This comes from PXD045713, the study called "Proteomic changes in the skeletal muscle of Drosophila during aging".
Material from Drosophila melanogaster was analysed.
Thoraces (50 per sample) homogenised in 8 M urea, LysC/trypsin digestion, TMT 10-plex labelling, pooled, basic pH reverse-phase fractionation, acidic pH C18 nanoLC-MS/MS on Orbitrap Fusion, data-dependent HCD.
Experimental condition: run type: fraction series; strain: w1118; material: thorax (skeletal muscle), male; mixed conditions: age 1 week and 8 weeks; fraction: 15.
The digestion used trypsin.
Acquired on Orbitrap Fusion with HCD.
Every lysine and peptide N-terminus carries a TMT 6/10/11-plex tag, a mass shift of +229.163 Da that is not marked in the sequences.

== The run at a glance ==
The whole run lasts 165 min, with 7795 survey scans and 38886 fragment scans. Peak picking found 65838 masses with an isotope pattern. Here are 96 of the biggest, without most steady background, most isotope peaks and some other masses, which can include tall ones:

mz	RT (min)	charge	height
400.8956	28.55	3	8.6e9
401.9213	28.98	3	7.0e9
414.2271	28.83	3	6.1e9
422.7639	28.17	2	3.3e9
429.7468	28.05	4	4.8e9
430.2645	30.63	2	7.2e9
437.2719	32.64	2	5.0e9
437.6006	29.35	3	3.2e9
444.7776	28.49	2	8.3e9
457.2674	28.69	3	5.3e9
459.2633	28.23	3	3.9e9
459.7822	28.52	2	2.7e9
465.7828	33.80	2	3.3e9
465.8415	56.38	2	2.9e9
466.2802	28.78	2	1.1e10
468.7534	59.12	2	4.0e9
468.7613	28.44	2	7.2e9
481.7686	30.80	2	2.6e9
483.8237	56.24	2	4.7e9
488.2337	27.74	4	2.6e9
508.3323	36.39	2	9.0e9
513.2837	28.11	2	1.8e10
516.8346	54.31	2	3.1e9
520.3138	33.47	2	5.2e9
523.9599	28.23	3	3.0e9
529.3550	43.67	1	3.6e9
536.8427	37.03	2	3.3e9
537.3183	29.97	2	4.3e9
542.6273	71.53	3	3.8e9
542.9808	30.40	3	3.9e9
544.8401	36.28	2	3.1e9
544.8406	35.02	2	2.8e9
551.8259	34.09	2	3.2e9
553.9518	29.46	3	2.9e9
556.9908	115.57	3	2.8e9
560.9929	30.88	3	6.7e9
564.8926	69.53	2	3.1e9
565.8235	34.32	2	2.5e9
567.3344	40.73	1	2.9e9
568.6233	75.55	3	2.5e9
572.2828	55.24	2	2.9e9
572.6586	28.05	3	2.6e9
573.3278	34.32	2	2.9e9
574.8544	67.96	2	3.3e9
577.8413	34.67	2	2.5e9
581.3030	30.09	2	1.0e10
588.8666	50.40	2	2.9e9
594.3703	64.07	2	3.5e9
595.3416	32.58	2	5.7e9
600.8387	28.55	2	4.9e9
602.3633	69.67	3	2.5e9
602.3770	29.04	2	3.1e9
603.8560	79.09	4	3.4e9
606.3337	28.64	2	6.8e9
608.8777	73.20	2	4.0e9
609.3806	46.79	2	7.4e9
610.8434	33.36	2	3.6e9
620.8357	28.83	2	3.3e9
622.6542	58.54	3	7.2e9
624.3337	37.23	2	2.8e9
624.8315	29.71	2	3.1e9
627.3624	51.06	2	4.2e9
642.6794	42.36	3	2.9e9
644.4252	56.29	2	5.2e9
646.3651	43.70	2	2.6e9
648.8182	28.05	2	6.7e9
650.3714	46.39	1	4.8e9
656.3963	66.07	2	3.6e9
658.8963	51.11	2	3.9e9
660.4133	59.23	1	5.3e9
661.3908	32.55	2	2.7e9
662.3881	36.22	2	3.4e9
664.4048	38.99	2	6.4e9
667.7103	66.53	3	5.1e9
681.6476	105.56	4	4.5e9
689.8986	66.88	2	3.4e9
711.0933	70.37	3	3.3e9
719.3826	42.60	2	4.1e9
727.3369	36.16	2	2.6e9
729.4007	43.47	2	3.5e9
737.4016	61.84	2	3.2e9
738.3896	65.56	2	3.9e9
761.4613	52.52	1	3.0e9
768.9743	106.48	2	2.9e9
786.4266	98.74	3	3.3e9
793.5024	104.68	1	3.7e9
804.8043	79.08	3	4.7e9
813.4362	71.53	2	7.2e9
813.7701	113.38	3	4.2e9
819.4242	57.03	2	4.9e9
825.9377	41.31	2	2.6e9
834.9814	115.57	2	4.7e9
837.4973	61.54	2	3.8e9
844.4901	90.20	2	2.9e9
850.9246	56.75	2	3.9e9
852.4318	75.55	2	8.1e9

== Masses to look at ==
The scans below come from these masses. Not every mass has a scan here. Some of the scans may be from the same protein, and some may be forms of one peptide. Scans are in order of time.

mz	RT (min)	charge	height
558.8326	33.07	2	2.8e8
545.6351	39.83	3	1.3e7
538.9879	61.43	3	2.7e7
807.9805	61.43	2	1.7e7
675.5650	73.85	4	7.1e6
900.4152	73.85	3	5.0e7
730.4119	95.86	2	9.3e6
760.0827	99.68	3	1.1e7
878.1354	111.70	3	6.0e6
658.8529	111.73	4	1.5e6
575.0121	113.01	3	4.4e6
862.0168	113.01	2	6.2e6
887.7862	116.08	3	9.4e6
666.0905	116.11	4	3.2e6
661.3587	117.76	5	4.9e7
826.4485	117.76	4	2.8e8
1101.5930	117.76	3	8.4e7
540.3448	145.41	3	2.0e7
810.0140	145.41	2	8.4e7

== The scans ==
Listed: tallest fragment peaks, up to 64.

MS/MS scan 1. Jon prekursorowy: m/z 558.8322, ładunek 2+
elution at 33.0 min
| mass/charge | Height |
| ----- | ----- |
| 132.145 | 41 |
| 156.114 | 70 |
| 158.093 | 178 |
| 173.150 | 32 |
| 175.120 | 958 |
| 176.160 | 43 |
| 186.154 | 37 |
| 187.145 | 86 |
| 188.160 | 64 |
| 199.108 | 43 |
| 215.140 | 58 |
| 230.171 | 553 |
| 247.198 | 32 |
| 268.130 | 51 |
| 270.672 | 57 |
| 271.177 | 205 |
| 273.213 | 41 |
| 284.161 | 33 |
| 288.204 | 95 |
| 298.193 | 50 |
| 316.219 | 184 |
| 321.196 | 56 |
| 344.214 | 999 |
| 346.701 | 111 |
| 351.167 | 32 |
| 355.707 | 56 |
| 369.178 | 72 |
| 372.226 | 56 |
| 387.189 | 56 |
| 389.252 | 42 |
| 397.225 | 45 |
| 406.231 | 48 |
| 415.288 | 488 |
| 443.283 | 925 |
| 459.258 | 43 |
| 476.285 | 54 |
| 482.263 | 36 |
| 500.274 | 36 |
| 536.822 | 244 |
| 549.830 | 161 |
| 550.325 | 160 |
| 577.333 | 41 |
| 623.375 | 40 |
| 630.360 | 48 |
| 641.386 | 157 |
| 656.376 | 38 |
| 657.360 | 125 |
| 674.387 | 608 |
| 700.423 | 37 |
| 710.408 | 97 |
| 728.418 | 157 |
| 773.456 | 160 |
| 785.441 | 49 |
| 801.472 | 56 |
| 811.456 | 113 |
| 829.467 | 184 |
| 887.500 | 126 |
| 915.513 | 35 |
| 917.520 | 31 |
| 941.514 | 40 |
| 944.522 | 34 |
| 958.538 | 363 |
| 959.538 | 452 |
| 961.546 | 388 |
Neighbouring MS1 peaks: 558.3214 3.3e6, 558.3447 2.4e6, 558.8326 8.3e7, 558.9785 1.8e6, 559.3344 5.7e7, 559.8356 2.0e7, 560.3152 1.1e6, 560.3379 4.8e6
Peak identities: 175.120 [y1], 288.204 [y2], 389.252 [y3], 476.285 [y4], 577.333 [y5], 674.387 [y6], 773.456 [y7], 344.214 [b1], 443.283 [b2], 641.386 [b4], 728.418 [b5], 829.467 [b6], 158.093 [y1-NH3], 271.177 [y2-NH3], 372.226 [y3-NH3], 459.258 [y4-NH3], 656.376 [y6-H2O], 657.360 [y6-NH3], 623.375 [b4-H2O], 710.408 [b5-H2O], 811.456 [b6-H2O], 316.219 [a1], 415.288 [a2], 700.423 [a5], 801.472 [a6], 549.830 [prec-H2O²⁺], 550.325 [prec-NH3²⁺], 187.145 [internal-TL-CO], 199.108 [internal-PT], 215.140 [internal-TL], 387.189 [internal-PTST], 500.274 [internal-PTSTL], 230.171 [cleaved tag]
Rank 1: NVPTSTLR [secure]
Source protein: Cytochrome b-c1 complex subunit Rieske, mitochondrial (RFeSP, Q9VQ29)

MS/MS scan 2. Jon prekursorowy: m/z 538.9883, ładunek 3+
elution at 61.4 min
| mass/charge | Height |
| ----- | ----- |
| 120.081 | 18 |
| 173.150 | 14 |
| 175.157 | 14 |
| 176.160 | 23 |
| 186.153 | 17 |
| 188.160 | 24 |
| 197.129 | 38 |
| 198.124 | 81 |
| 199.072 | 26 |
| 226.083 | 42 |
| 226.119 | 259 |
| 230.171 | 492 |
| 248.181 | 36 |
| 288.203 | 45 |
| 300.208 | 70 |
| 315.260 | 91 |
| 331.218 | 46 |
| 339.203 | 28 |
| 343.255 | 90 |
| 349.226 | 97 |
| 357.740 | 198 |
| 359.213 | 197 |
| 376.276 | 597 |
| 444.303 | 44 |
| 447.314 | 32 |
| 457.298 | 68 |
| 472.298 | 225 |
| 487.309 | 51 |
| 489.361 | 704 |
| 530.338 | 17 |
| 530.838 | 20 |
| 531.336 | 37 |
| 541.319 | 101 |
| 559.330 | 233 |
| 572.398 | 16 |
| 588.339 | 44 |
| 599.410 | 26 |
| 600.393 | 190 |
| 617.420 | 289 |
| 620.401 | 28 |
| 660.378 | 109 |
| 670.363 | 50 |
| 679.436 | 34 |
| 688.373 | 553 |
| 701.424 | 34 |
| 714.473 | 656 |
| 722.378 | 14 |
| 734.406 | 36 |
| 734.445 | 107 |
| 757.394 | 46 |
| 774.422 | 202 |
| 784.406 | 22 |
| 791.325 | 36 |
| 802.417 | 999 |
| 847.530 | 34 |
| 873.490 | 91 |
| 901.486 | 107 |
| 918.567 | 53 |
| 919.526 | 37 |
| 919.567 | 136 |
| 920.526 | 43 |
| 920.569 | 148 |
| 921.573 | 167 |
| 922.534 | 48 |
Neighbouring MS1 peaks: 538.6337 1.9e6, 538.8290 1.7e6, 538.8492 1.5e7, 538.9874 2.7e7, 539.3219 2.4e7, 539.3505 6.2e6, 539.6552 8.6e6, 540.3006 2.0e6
Peak identities: 376.276 [y1], 489.361 [y2], 617.420 [y3], 714.473 [y4], 357.740 [y4²⁺], 359.213 [b1], 472.298 [b2], 559.330 [b3], 688.373 [b4], 802.417 [b5], 901.486 [b6], 599.410 [y3-H2O], 600.393 [y3-NH3], 349.226 [y4-NH3²⁺], 541.319 [b3-H2O], 670.363 [b4-H2O], 784.406 [b5-H2O], 331.218 [a1], 444.303 [a2], 531.336 [a3], 660.378 [a4], 774.422 [a5], 873.490 [a6], 197.129 [internal-VP], 198.124 [internal-PQ-CO], 226.119 [internal-PQ], 339.203 [internal-PQL], 230.171 [cleaved tag]
Rank 1: ELSENVPQLK [secure]
Source protein: Serine/threonine-protein kinase mTor (mTor, Q9VK45)

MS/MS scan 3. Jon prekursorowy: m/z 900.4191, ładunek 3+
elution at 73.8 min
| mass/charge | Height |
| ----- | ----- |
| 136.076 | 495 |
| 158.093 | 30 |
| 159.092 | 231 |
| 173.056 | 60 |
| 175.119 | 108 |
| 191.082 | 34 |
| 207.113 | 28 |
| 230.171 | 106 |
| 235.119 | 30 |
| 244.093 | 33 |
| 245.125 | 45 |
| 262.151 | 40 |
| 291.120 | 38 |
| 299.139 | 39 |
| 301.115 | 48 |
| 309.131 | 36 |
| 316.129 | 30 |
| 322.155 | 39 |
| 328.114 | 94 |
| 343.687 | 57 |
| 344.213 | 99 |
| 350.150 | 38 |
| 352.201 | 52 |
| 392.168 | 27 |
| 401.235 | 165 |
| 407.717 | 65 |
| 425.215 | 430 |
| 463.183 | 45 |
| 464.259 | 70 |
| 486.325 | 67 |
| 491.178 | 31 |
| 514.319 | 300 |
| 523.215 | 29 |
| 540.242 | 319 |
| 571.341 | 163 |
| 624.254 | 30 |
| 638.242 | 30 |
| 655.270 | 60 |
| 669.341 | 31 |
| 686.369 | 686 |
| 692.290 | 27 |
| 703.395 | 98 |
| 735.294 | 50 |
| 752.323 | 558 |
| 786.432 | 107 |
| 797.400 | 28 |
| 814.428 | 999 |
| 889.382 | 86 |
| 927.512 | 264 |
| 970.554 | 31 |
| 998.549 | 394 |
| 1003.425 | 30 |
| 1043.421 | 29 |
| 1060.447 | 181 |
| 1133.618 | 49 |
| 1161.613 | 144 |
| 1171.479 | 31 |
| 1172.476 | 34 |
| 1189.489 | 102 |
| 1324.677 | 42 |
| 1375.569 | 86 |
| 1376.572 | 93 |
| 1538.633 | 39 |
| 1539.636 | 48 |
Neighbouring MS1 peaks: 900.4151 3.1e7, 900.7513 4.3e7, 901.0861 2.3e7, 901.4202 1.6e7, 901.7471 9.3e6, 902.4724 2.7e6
Peak identities: 175.119 [y1], 262.151 [y2], 425.215 [y3], 540.242 [y4], 655.270 [y5], 752.323 [y6], 889.382 [y7], 1003.425 [y8], 1060.447 [y9], 1189.489 [y10], 1375.569 [y11], 1538.633 [y12], 344.213 [b1], 401.235 [b2], 514.319 [b3], 571.341 [b4], 686.369 [b5], 814.428 [b6], 927.512 [b7], 998.549 [b8], 1161.613 [b9], 1324.677 [b10], 158.093 [y1-NH3], 245.125 [y2-NH3], 523.215 [y4-NH3], 638.242 [y5-NH3], 735.294 [y6-NH3], 1043.421 [y9-NH3], 1171.479 [y10-H2O], 669.341 [b5-NH3], 797.400 [b6-NH3], 486.325 [a3], 786.432 [a6], 970.554 [a8], 1133.618 [a9], 173.056 [internal-GD], 235.119 [internal-HP], 244.093 [internal-DQ], 301.115 [internal-GDQ], 309.131 [internal-GNH], 316.129 [internal-WE], 322.155 [internal-YW-CO], 328.114 [internal-PDD], 350.150 [internal-YW], 491.178 [internal-PDDY], 136.076 [Imm-Y], 159.092 [Imm-W], 230.171 [cleaved tag], 1172.476 [y10-H2O isotope], 1376.572 [y11 isotope], 1539.636 [y12 isotope]
Rank 1: NGLGDQIAYYWEGNHPDDYSR [secure]
Source protein: Acetyl-coenzyme A synthetase (AcCoAS, Q9VP61)

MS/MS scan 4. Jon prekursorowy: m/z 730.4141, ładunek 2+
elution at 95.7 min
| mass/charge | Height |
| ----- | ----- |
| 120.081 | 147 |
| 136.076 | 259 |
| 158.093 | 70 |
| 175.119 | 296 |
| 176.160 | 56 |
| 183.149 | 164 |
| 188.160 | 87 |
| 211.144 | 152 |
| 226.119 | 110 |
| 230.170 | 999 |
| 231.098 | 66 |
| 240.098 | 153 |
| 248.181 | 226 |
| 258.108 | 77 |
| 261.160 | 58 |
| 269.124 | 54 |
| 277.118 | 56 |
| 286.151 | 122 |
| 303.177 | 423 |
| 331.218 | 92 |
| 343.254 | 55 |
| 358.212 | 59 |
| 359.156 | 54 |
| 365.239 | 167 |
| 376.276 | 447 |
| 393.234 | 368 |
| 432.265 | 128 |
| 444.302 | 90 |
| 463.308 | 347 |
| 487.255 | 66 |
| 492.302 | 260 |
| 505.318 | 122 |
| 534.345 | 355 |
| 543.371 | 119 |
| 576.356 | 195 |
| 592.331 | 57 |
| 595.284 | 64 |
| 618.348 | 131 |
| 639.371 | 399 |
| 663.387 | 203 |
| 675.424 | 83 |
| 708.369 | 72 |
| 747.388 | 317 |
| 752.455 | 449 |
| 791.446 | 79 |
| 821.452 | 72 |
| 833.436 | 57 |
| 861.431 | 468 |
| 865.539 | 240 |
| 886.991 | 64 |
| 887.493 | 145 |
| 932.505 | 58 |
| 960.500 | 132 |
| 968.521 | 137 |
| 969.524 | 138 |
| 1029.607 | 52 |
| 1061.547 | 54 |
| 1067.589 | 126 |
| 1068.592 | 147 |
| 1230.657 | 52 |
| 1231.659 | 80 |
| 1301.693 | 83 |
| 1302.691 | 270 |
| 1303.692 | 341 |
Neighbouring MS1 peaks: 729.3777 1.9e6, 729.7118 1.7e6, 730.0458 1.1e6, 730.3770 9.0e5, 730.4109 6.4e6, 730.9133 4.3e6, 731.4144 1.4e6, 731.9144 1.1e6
Peak identities: 175.119 [y1], 303.177 [y2], 595.284 [y4], 708.369 [y5], 821.452 [y6], 968.521 [y7], 1067.589 [y8], 393.234 [b1], 492.302 [b2], 639.371 [b3], 752.455 [b4], 865.539 [b5], 158.093 [y1-NH3], 286.151 [y2-NH3], 365.239 [a1], 120.081 [Imm-F], 136.076 [Imm-Y], 230.170 [cleaved tag], 969.524 [y7 isotope], 1068.592 [y8 isotope]
Rank 1: YVFLIYEQR [secure]
Source protein: GH25425p (Dmel\CG6180, Q9VK60)

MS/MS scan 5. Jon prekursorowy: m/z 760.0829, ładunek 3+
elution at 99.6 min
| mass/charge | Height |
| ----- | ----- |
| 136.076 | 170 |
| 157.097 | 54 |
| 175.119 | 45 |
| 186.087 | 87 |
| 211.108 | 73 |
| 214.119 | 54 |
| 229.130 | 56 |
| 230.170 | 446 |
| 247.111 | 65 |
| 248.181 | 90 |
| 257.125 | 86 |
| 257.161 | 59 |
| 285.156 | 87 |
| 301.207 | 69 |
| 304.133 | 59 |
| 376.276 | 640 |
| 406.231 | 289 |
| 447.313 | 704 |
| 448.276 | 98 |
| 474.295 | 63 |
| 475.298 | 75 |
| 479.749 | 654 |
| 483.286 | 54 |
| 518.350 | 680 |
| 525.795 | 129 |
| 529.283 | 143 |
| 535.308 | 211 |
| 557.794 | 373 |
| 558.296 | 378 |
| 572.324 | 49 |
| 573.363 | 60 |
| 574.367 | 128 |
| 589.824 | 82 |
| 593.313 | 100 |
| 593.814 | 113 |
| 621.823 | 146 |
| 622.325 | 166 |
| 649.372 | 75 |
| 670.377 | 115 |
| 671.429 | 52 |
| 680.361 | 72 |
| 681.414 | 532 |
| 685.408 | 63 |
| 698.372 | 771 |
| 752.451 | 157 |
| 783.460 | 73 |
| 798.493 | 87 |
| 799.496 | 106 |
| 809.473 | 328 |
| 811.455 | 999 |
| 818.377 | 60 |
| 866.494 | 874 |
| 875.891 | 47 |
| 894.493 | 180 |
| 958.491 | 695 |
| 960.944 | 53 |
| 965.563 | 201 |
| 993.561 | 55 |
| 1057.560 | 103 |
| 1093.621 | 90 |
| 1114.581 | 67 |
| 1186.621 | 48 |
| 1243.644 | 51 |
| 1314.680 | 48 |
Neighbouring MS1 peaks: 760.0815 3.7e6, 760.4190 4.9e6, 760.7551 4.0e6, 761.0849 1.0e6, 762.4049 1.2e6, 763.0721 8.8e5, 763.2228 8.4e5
Peak identities: 376.276 [y1], 447.313 [y2], 518.350 [y3], 681.414 [y4], 752.451 [y5], 809.473 [y6], 866.494 [y7], 965.563 [y8], 483.286 [y8²⁺], 1093.621 [y10], 301.207 [b1], 448.276 [b2], 535.308 [b3], 698.372 [b4], 811.455 [b5], 958.491 [b6], 1057.560 [b7], 1114.581 [b8], 680.361 [b4-H2O], 894.493 [b6-CH4SO], 993.561 [b7-CH4SO], 670.377 [a4], 783.460 [a5], 157.097 [internal-VG], 186.087 [internal-GAG], 214.119 [internal-VGG], 247.111 [internal-M[Oxidation]V], 257.125 [internal-GAGA], 285.156 [internal-VGAG], 304.133 [internal-M[Oxidation]VG], 136.076 [Imm-Y], 230.170 [cleaved tag]
Rank 1: AFSYLM[Oxidation]VGAGAVGGAYAAK [secure]
Source protein: Cytochrome b-c1 complex subunit Rieske, mitochondrial (RFeSP, Q9VQ29)

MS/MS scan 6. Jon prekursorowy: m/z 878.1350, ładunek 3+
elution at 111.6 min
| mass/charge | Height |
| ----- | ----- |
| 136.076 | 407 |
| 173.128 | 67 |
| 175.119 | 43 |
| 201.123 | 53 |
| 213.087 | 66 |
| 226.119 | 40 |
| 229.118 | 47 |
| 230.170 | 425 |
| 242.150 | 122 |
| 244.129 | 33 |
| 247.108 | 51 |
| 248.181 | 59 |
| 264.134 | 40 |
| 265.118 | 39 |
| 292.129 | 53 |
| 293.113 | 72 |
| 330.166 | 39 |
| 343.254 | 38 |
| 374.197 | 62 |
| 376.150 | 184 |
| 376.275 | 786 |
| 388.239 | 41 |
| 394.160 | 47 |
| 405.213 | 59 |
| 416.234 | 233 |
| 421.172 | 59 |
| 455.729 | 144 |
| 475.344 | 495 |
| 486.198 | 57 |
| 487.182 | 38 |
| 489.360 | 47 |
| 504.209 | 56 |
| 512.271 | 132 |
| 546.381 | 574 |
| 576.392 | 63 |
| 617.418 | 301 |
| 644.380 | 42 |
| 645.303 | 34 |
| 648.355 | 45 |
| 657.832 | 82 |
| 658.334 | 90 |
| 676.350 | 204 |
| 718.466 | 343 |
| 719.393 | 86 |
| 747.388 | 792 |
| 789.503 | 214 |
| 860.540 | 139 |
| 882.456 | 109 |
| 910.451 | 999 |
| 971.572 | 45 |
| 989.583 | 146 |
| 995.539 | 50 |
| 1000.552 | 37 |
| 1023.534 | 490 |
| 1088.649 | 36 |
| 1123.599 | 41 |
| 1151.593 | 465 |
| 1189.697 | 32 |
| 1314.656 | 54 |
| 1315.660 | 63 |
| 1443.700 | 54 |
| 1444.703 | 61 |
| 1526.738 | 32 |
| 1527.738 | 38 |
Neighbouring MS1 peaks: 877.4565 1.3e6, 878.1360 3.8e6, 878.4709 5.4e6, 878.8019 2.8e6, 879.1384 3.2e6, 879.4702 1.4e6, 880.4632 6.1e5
Peak identities: 376.275 [y1], 475.344 [y2], 546.381 [y3], 617.418 [y4], 718.466 [y5], 789.503 [y6], 860.540 [y7], 989.583 [y8], 1088.649 [y9], 1189.697 [y10], 416.234 [b2], 676.350 [b4], 747.388 [b5], 910.451 [b6], 1023.534 [b7], 1151.593 [b8], 1314.656 [b9], 1443.700 [b10], 971.572 [y8-H2O], 658.334 [b4-H2O], 1526.738 [b11-H2O], 388.239 [a2], 648.355 [a4], 719.393 [a5], 882.456 [a6], 995.539 [a7], 1123.599 [a8], 173.128 [internal-TV-CO], 201.123 [internal-TV], 226.119 [internal-AAT-H2O], 229.118 [internal-VE], 242.150 [internal-IQ], 244.129 [internal-AAT], 264.134 [internal-QY-CO], 265.118 [internal-YE-CO], 292.129 [internal-QY], 293.113 [internal-YE], 330.166 [internal-ETV], 376.150 [internal-YET-H2O], 394.160 [internal-YET], 405.213 [internal-YIQ], 421.172 [internal-QYE], 136.076 [Imm-Y], 230.170 [cleaved tag], 1315.660 [b9 isotope], 1444.703 [b10 isotope], 1527.738 [b11-H2O isotope]
Rank 1: GEPYAYIQYETVEAATAAVK [secure]
Source protein: RNA-binding protein spenito (nito, Q7KMJ6)

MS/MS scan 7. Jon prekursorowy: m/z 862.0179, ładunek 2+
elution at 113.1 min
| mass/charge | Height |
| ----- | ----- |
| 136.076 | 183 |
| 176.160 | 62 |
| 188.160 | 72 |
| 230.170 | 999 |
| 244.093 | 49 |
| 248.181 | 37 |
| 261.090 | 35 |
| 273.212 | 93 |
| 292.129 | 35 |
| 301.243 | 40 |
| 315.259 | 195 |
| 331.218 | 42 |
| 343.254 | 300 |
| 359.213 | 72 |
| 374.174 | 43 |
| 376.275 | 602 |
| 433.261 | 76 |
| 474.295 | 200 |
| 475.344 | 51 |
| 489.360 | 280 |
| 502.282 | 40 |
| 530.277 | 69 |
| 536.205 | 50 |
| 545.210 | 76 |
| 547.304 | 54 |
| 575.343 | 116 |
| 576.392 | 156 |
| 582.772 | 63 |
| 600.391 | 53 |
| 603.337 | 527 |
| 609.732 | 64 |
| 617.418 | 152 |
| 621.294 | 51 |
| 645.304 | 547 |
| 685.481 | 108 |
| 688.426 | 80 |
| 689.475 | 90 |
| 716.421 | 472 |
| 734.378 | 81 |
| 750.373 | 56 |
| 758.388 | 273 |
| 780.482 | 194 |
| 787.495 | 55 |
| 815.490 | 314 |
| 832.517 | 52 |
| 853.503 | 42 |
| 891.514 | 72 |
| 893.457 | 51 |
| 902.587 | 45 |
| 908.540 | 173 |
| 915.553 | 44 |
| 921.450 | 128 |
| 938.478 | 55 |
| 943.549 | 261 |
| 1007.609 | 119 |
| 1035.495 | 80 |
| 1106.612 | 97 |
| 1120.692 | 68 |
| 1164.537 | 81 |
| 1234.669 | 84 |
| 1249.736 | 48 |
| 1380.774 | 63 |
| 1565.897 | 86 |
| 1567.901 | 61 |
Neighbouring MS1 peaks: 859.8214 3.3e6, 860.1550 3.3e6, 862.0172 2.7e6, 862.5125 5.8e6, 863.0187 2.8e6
Peak identities: 376.275 [y1], 489.360 [y2], 617.418 [y3], 780.482 [y4], 908.540 [y5], 1007.609 [y6], 1120.692 [y7], 1249.736 [y8], 1380.774 [y9], 343.254 [b1], 474.295 [b2], 603.337 [b3], 716.421 [b4], 815.490 [b5], 943.549 [b6], 1106.612 [b7], 1234.669 [b8], 600.391 [y3-NH3], 891.514 [y5-NH3], 315.259 [a1], 575.343 [a3], 688.426 [a4], 787.495 [a5], 915.553 [a6], 853.503 [prec-NH3²⁺], 261.090 [internal-ME], 292.129 [internal-QY], 374.174 [internal-MEL], 136.076 [Imm-Y], 230.170 [cleaved tag]
Rank 1: LMELVQYQLK [secure]
Source protein: Glutamate decarboxylase (Gad1, P20228)

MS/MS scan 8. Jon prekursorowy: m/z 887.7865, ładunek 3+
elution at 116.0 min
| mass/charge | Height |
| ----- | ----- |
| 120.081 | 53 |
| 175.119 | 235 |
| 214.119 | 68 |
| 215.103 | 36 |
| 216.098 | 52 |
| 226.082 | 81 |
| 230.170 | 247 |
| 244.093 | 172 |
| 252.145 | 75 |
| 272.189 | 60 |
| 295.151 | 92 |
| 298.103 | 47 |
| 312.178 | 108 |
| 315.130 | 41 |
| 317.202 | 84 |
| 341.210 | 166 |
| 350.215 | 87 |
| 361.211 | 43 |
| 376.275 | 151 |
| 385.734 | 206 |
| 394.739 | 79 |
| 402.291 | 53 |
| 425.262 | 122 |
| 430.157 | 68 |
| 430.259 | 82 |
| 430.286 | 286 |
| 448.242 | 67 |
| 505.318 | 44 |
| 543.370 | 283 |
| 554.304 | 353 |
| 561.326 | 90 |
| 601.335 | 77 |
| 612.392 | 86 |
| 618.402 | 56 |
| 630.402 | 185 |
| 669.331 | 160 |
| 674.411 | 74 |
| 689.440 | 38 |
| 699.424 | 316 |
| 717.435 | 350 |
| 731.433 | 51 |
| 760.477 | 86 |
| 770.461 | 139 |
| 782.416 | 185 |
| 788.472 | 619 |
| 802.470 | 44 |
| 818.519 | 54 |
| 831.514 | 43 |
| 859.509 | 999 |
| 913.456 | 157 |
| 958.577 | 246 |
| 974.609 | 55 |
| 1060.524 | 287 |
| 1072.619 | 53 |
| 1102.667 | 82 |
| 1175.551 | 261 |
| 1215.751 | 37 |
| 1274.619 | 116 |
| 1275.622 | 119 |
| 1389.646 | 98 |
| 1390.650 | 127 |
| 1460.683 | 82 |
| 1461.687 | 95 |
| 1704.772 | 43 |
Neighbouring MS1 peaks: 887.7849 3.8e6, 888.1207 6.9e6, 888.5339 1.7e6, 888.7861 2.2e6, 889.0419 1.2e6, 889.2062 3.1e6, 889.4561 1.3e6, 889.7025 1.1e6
Peak identities: 175.119 [y1], 312.178 [y2], 425.262 [y3], 554.304 [y4], 669.331 [y5], 782.416 [y6], 913.456 [y7], 1060.524 [y8], 1175.551 [y9], 1274.619 [y10], 1389.646 [y11], 1460.683 [y12], 317.202 [b1], 430.286 [b2], 543.370 [b3], 630.402 [b4], 717.435 [b5], 788.472 [b6], 859.509 [b7], 958.577 [b8], 1072.619 [b9], 295.151 [y2-NH3], 612.392 [b4-H2O], 699.424 [b5-H2O], 770.461 [b6-H2O], 402.291 [a2], 689.440 [a5], 760.477 [a6], 831.514 [a7], 214.119 [internal-VN], 215.103 [internal-DV], 216.098 [internal-NE-CO], 226.082 [internal-NE-H2O], 244.093 [internal-NE], 315.130 [internal-NEA], 430.157 [internal-NEAD], 120.081 [Imm-F], 230.170 [cleaved tag], 1275.622 [y10 isotope], 1390.650 [y11 isotope], 1461.687 [y12 isotope]
Rank 1: SIISSAAVNEADVDFMLDEIHR [secure]
Source protein: Glutamate decarboxylase (Gad1, P20228)
Apparently also in the isolation window: MSLLGAGVTVLEK [z=2] - 376.275 [y1], 448.242 [b2], 505.318 [y2], 561.326 [b3], 618.402 [y3], 674.411 [b4], 731.433 [b5], 802.470 [b6], 818.519 [y5], 974.609 [y7], 1102.667 [y9], 1215.751 [y10]

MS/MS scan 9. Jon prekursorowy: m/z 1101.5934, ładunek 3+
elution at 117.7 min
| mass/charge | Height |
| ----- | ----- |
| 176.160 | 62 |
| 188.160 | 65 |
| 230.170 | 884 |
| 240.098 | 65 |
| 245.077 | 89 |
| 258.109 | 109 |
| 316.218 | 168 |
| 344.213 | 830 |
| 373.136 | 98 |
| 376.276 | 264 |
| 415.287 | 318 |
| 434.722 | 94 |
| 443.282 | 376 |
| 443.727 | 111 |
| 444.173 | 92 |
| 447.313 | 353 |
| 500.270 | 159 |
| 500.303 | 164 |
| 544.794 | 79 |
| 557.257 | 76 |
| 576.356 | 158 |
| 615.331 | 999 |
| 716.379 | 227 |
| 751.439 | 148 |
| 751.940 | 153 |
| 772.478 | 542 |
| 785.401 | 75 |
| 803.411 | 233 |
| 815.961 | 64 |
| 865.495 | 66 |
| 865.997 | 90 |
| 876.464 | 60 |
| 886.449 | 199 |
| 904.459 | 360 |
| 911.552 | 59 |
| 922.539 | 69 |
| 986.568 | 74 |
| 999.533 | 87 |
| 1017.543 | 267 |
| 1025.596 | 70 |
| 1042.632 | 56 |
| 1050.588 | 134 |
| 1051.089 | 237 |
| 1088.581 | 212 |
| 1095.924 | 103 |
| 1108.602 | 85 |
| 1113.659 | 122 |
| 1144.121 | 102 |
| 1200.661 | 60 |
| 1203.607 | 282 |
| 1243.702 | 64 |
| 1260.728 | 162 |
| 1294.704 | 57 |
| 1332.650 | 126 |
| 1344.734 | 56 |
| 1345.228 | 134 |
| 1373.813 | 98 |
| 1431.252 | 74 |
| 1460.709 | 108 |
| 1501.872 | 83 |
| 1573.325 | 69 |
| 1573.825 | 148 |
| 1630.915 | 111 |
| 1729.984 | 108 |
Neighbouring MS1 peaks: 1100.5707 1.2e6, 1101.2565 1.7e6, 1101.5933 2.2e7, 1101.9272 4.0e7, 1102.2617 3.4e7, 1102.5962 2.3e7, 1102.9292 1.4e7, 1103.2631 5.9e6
Peak identities: 376.276 [y1], 447.313 [y2], 576.356 [y3], 772.478 [y5], 1113.659 [y8], 1260.728 [y9], 1373.813 [y10], 1501.872 [y11], 751.439 [y11²⁺], 1630.915 [y12], 815.961 [y12²⁺], 1729.984 [y13], 865.495 [y13²⁺], 1050.588 [y16²⁺], 1344.734 [y22²⁺], 344.213 [b1], 443.282 [b2], 500.303 [b3], 615.331 [b4], 716.379 [b5], 803.411 [b6], 904.459 [b7], 1017.543 [b8], 1088.581 [b9], 1203.607 [b10], 1332.650 [b11], 1460.709 [b12], 911.552 [y6-NH3], 1025.596 [y7-NH3], 1243.702 [y9-NH3], 785.401 [b6-H2O], 886.449 [b7-H2O], 999.533 [b8-H2O], 316.218 [a1], 415.287 [a2], 876.464 [a7], 1095.924 [prec-NH3³⁺], 240.098 [internal-EQ-H2O], 245.077 [internal-DE], 258.109 [internal-EQ], 373.136 [internal-DEQ], 444.173 [internal-ADEQ], 230.170 [cleaved tag], 751.940 [y11²⁺ isotope], 865.997 [y13²⁺ isotope], 1051.089 [y16²⁺ isotope], 1345.228 [y22²⁺ isotope]
Rank 1: NVGDTSTLADEQIVEQLFANRPVEAK [secure]
Source protein: Acetyl-coenzyme A synthetase (AcCoAS, Q9VP61)

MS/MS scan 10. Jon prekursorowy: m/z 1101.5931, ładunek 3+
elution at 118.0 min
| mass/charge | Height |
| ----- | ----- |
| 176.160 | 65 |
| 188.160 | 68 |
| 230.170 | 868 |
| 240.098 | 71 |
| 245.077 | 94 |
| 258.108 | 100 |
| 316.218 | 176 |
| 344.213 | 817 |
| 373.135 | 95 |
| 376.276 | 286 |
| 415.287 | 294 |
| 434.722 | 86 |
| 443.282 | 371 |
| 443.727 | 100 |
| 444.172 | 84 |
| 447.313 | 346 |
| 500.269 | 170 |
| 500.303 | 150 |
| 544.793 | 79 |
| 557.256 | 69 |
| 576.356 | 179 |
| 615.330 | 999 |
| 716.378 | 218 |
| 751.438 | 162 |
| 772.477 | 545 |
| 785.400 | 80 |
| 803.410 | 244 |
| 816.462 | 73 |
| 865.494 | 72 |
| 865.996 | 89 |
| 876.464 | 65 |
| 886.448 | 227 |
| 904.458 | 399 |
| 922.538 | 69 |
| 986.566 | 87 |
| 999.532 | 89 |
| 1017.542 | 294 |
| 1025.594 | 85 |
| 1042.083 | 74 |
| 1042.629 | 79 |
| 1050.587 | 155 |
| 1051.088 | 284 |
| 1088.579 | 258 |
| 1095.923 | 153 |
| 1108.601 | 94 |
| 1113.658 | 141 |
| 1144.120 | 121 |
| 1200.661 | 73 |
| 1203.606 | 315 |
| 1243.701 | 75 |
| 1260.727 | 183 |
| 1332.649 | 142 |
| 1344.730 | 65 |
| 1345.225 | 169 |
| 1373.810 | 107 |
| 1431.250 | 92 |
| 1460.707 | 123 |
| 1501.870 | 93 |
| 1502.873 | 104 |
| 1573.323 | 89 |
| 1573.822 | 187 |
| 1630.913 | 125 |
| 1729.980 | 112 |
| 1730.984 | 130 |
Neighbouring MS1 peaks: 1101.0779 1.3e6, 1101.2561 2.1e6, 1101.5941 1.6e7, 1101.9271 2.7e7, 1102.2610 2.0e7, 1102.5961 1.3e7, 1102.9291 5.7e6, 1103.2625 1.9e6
The same precursor as scan 9 and at about the same time. The peaks in common include scan 9's y10, y11, y11²⁺, y12, y13, y13²⁺, y16²⁺ and y22²⁺.
Peak identities: 376.276 [y1], 447.313 [y2], 576.356 [y3], 772.477 [y5], 1042.629 [y7], 1113.658 [y8], 1260.727 [y9], 1373.810 [y10], 1501.870 [y11], 751.438 [y11²⁺], 1630.913 [y12], 1729.980 [y13], 865.494 [y13²⁺], 1050.587 [y16²⁺], 1344.730 [y22²⁺], 344.213 [b1], 443.282 [b2], 500.303 [b3], 615.330 [b4], 716.378 [b5], 803.410 [b6], 904.458 [b7], 1017.542 [b8], 1088.579 [b9], 1203.606 [b10], 1332.649 [b11], 1460.707 [b12], 1025.594 [y7-NH3], 1243.701 [y9-NH3], 1042.083 [y16-NH3²⁺], 785.400 [b6-H2O], 886.448 [b7-H2O], 999.532 [b8-H2O], 316.218 [a1], 415.287 [a2], 876.464 [a7], 1095.923 [prec-NH3³⁺], 240.098 [internal-EQ-H2O], 245.077 [internal-DE], 258.108 [internal-EQ], 373.135 [internal-DEQ], 444.172 [internal-ADEQ], 230.170 [cleaved tag], 865.996 [y13²⁺ isotope], 1051.088 [y16²⁺ isotope], 1345.225 [y22²⁺ isotope], 1502.873 [y11 isotope], 1730.984 [y13 isotope]
Rank 1: NVGDTSTLADEQIVEQLFANRPVEAK [secure]
Source protein: Acetyl-coenzyme A synthetase (AcCoAS, Q9VP61)

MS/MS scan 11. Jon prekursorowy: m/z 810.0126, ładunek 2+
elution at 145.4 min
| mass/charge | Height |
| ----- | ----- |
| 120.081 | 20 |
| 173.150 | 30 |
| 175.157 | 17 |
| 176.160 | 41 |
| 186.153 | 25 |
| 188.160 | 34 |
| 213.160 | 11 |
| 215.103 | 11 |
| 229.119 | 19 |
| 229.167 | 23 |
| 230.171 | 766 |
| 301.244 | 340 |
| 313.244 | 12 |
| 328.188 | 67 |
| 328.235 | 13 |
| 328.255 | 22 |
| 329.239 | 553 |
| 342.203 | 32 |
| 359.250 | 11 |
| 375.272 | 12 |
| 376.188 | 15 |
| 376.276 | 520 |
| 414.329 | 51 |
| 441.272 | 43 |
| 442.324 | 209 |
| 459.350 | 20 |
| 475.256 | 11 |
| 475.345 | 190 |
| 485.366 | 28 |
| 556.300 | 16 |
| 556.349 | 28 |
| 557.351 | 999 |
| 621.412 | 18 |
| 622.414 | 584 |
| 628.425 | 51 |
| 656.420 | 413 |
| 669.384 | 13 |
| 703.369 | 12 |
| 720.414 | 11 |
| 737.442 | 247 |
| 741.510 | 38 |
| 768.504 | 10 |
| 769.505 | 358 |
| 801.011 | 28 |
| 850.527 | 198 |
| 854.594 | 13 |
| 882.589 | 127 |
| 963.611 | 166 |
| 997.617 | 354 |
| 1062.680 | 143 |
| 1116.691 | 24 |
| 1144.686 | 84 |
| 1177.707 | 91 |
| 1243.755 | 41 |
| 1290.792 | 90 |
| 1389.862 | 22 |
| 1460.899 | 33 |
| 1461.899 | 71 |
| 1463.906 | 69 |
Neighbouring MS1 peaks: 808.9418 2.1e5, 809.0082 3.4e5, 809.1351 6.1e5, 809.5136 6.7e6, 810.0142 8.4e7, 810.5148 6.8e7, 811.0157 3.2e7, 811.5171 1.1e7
Peak identities: 376.276 [y1], 475.345 [y2], 622.414 [y3], 737.442 [y4], 850.527 [y5], 963.611 [y6], 1062.680 [y7], 1177.707 [y8], 1290.792 [y9], 329.239 [b1], 442.324 [b2], 557.351 [b3], 656.420 [b4], 769.505 [b5], 882.589 [b6], 997.617 [b7], 1144.686 [b8], 1243.755 [b9], 359.250 [y1-NH3], 720.414 [y4-NH3], 301.244 [a1], 414.329 [a2], 628.425 [a4], 741.510 [a5], 854.594 [a6], 1116.691 [a8], 801.011 [prec-H2O²⁺], 213.160 [internal-VL], 215.103 [internal-DV], 229.119 [internal-ID], 328.188 [internal-IDV], 342.203 [internal-LLD], 376.188 [internal-LDF], 441.272 [internal-IDVL], 475.256 [internal-LDFV], 120.081 [Imm-F], 230.171 [cleaved tag]
Rank 1: VIDVLLDFVK [secure]
Source protein: Glutamate decarboxylase (Gad1, P20228)

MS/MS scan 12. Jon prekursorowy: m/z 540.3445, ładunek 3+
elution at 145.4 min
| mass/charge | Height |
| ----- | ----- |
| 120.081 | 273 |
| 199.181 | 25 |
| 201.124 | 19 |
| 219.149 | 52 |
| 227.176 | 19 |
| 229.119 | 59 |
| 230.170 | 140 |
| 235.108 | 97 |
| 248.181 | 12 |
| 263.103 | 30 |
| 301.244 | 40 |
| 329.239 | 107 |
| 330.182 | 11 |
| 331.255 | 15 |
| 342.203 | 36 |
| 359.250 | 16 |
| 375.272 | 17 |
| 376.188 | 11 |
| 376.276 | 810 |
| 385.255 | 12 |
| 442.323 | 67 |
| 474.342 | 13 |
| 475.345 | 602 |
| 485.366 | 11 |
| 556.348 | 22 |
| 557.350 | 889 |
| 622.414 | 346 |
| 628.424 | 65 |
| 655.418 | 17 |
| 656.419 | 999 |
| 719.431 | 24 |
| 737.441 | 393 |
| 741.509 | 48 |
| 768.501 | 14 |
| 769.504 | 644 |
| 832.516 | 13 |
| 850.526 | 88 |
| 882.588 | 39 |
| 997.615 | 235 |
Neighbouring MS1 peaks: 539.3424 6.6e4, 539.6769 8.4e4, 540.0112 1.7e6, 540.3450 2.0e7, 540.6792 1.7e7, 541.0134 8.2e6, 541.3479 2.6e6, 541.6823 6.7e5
The same neutral mass as scan 11, in a different charge state and at about the same time. Recurring here: scan 11's b5, b6, b7, y1, y2, y3, y4 and y5.
Peak identities: 376.276 [y1], 475.345 [y2], 622.414 [y3], 737.441 [y4], 850.526 [y5], 329.239 [b1], 442.323 [b2], 557.350 [b3], 656.419 [b4], 769.504 [b5], 882.588 [b6], 997.615 [b7], 359.250 [y1-NH3], 719.431 [y4-H2O], 832.516 [y5-H2O], 301.244 [a1], 628.424 [a4], 741.509 [a5], 199.181 [internal-LL-CO], 201.124 [internal-ID-CO], 227.176 [internal-LL], 229.119 [internal-ID], 235.108 [internal-DF-CO], 263.103 [internal-DF], 342.203 [internal-LLD], 376.188 [internal-LDF], 120.081 [Imm-F], 230.170 [cleaved tag]
Rank 1: VIDVLLDFVK [secure]
Source protein: Glutamate decarboxylase (Gad1, P20228)

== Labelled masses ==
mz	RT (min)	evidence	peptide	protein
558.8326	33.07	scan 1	NVPTSTLR	RFeSP
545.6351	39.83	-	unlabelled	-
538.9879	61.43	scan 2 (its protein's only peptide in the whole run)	ELSENVPQLK	mTor (rests on one peptide)
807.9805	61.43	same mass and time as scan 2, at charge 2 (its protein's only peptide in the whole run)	ELSENVPQLK	mTor (rests on one peptide)
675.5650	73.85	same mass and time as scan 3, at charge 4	NGLGDQIAYYWEGNHPDDYSR	AcCoAS
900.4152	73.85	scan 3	NGLGDQIAYYWEGNHPDDYSR	AcCoAS
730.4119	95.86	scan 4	YVFLIYEQR	GH25425p (Q9VK60)
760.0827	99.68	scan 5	AFSYLM[Oxidation]VGAGAVGGAYAAK	RFeSP
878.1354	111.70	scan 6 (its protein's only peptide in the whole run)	GEPYAYIQYETVEAATAAVK	nito (rests on one peptide)
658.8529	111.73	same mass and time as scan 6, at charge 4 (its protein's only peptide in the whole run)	GEPYAYIQYETVEAATAAVK	nito (rests on one peptide)
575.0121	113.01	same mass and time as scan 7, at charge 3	LMELVQYQLK	Gad1
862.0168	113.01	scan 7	LMELVQYQLK	Gad1
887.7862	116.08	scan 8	SIISSAAVNEADVDFMLDEIHR	Gad1
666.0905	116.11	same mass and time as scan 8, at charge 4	SIISSAAVNEADVDFMLDEIHR	Gad1
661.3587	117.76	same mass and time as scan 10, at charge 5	NVGDTSTLADEQIVEQLFANRPVEAK	AcCoAS
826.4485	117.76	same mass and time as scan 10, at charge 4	NVGDTSTLADEQIVEQLFANRPVEAK	AcCoAS
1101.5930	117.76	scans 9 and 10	NVGDTSTLADEQIVEQLFANRPVEAK	AcCoAS
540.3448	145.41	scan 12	VIDVLLDFVK	Gad1
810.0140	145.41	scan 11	VIDVLLDFVK	Gad1

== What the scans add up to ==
- Scans 1 and 5: 2 peptides of Cytochrome b-c1 complex subunit Rieske, mitochondrial (RFeSP, Q9VQ29). These scans cover residues 68-86 and 145-152 of its 230 residues.
- Scans 3, 9 and 10: 2 peptides of Acetyl-coenzyme A synthetase (AcCoAS, Q9VP61). These scans cover residues 94-114 and 645-670 of its 670 residues.
- Scans 7, 8, 11 and 12: 3 peptides of Glutamate decarboxylase (Gad1, P20228). These scans cover residues 40-49, 400-409 and 484-505 of its 510 residues.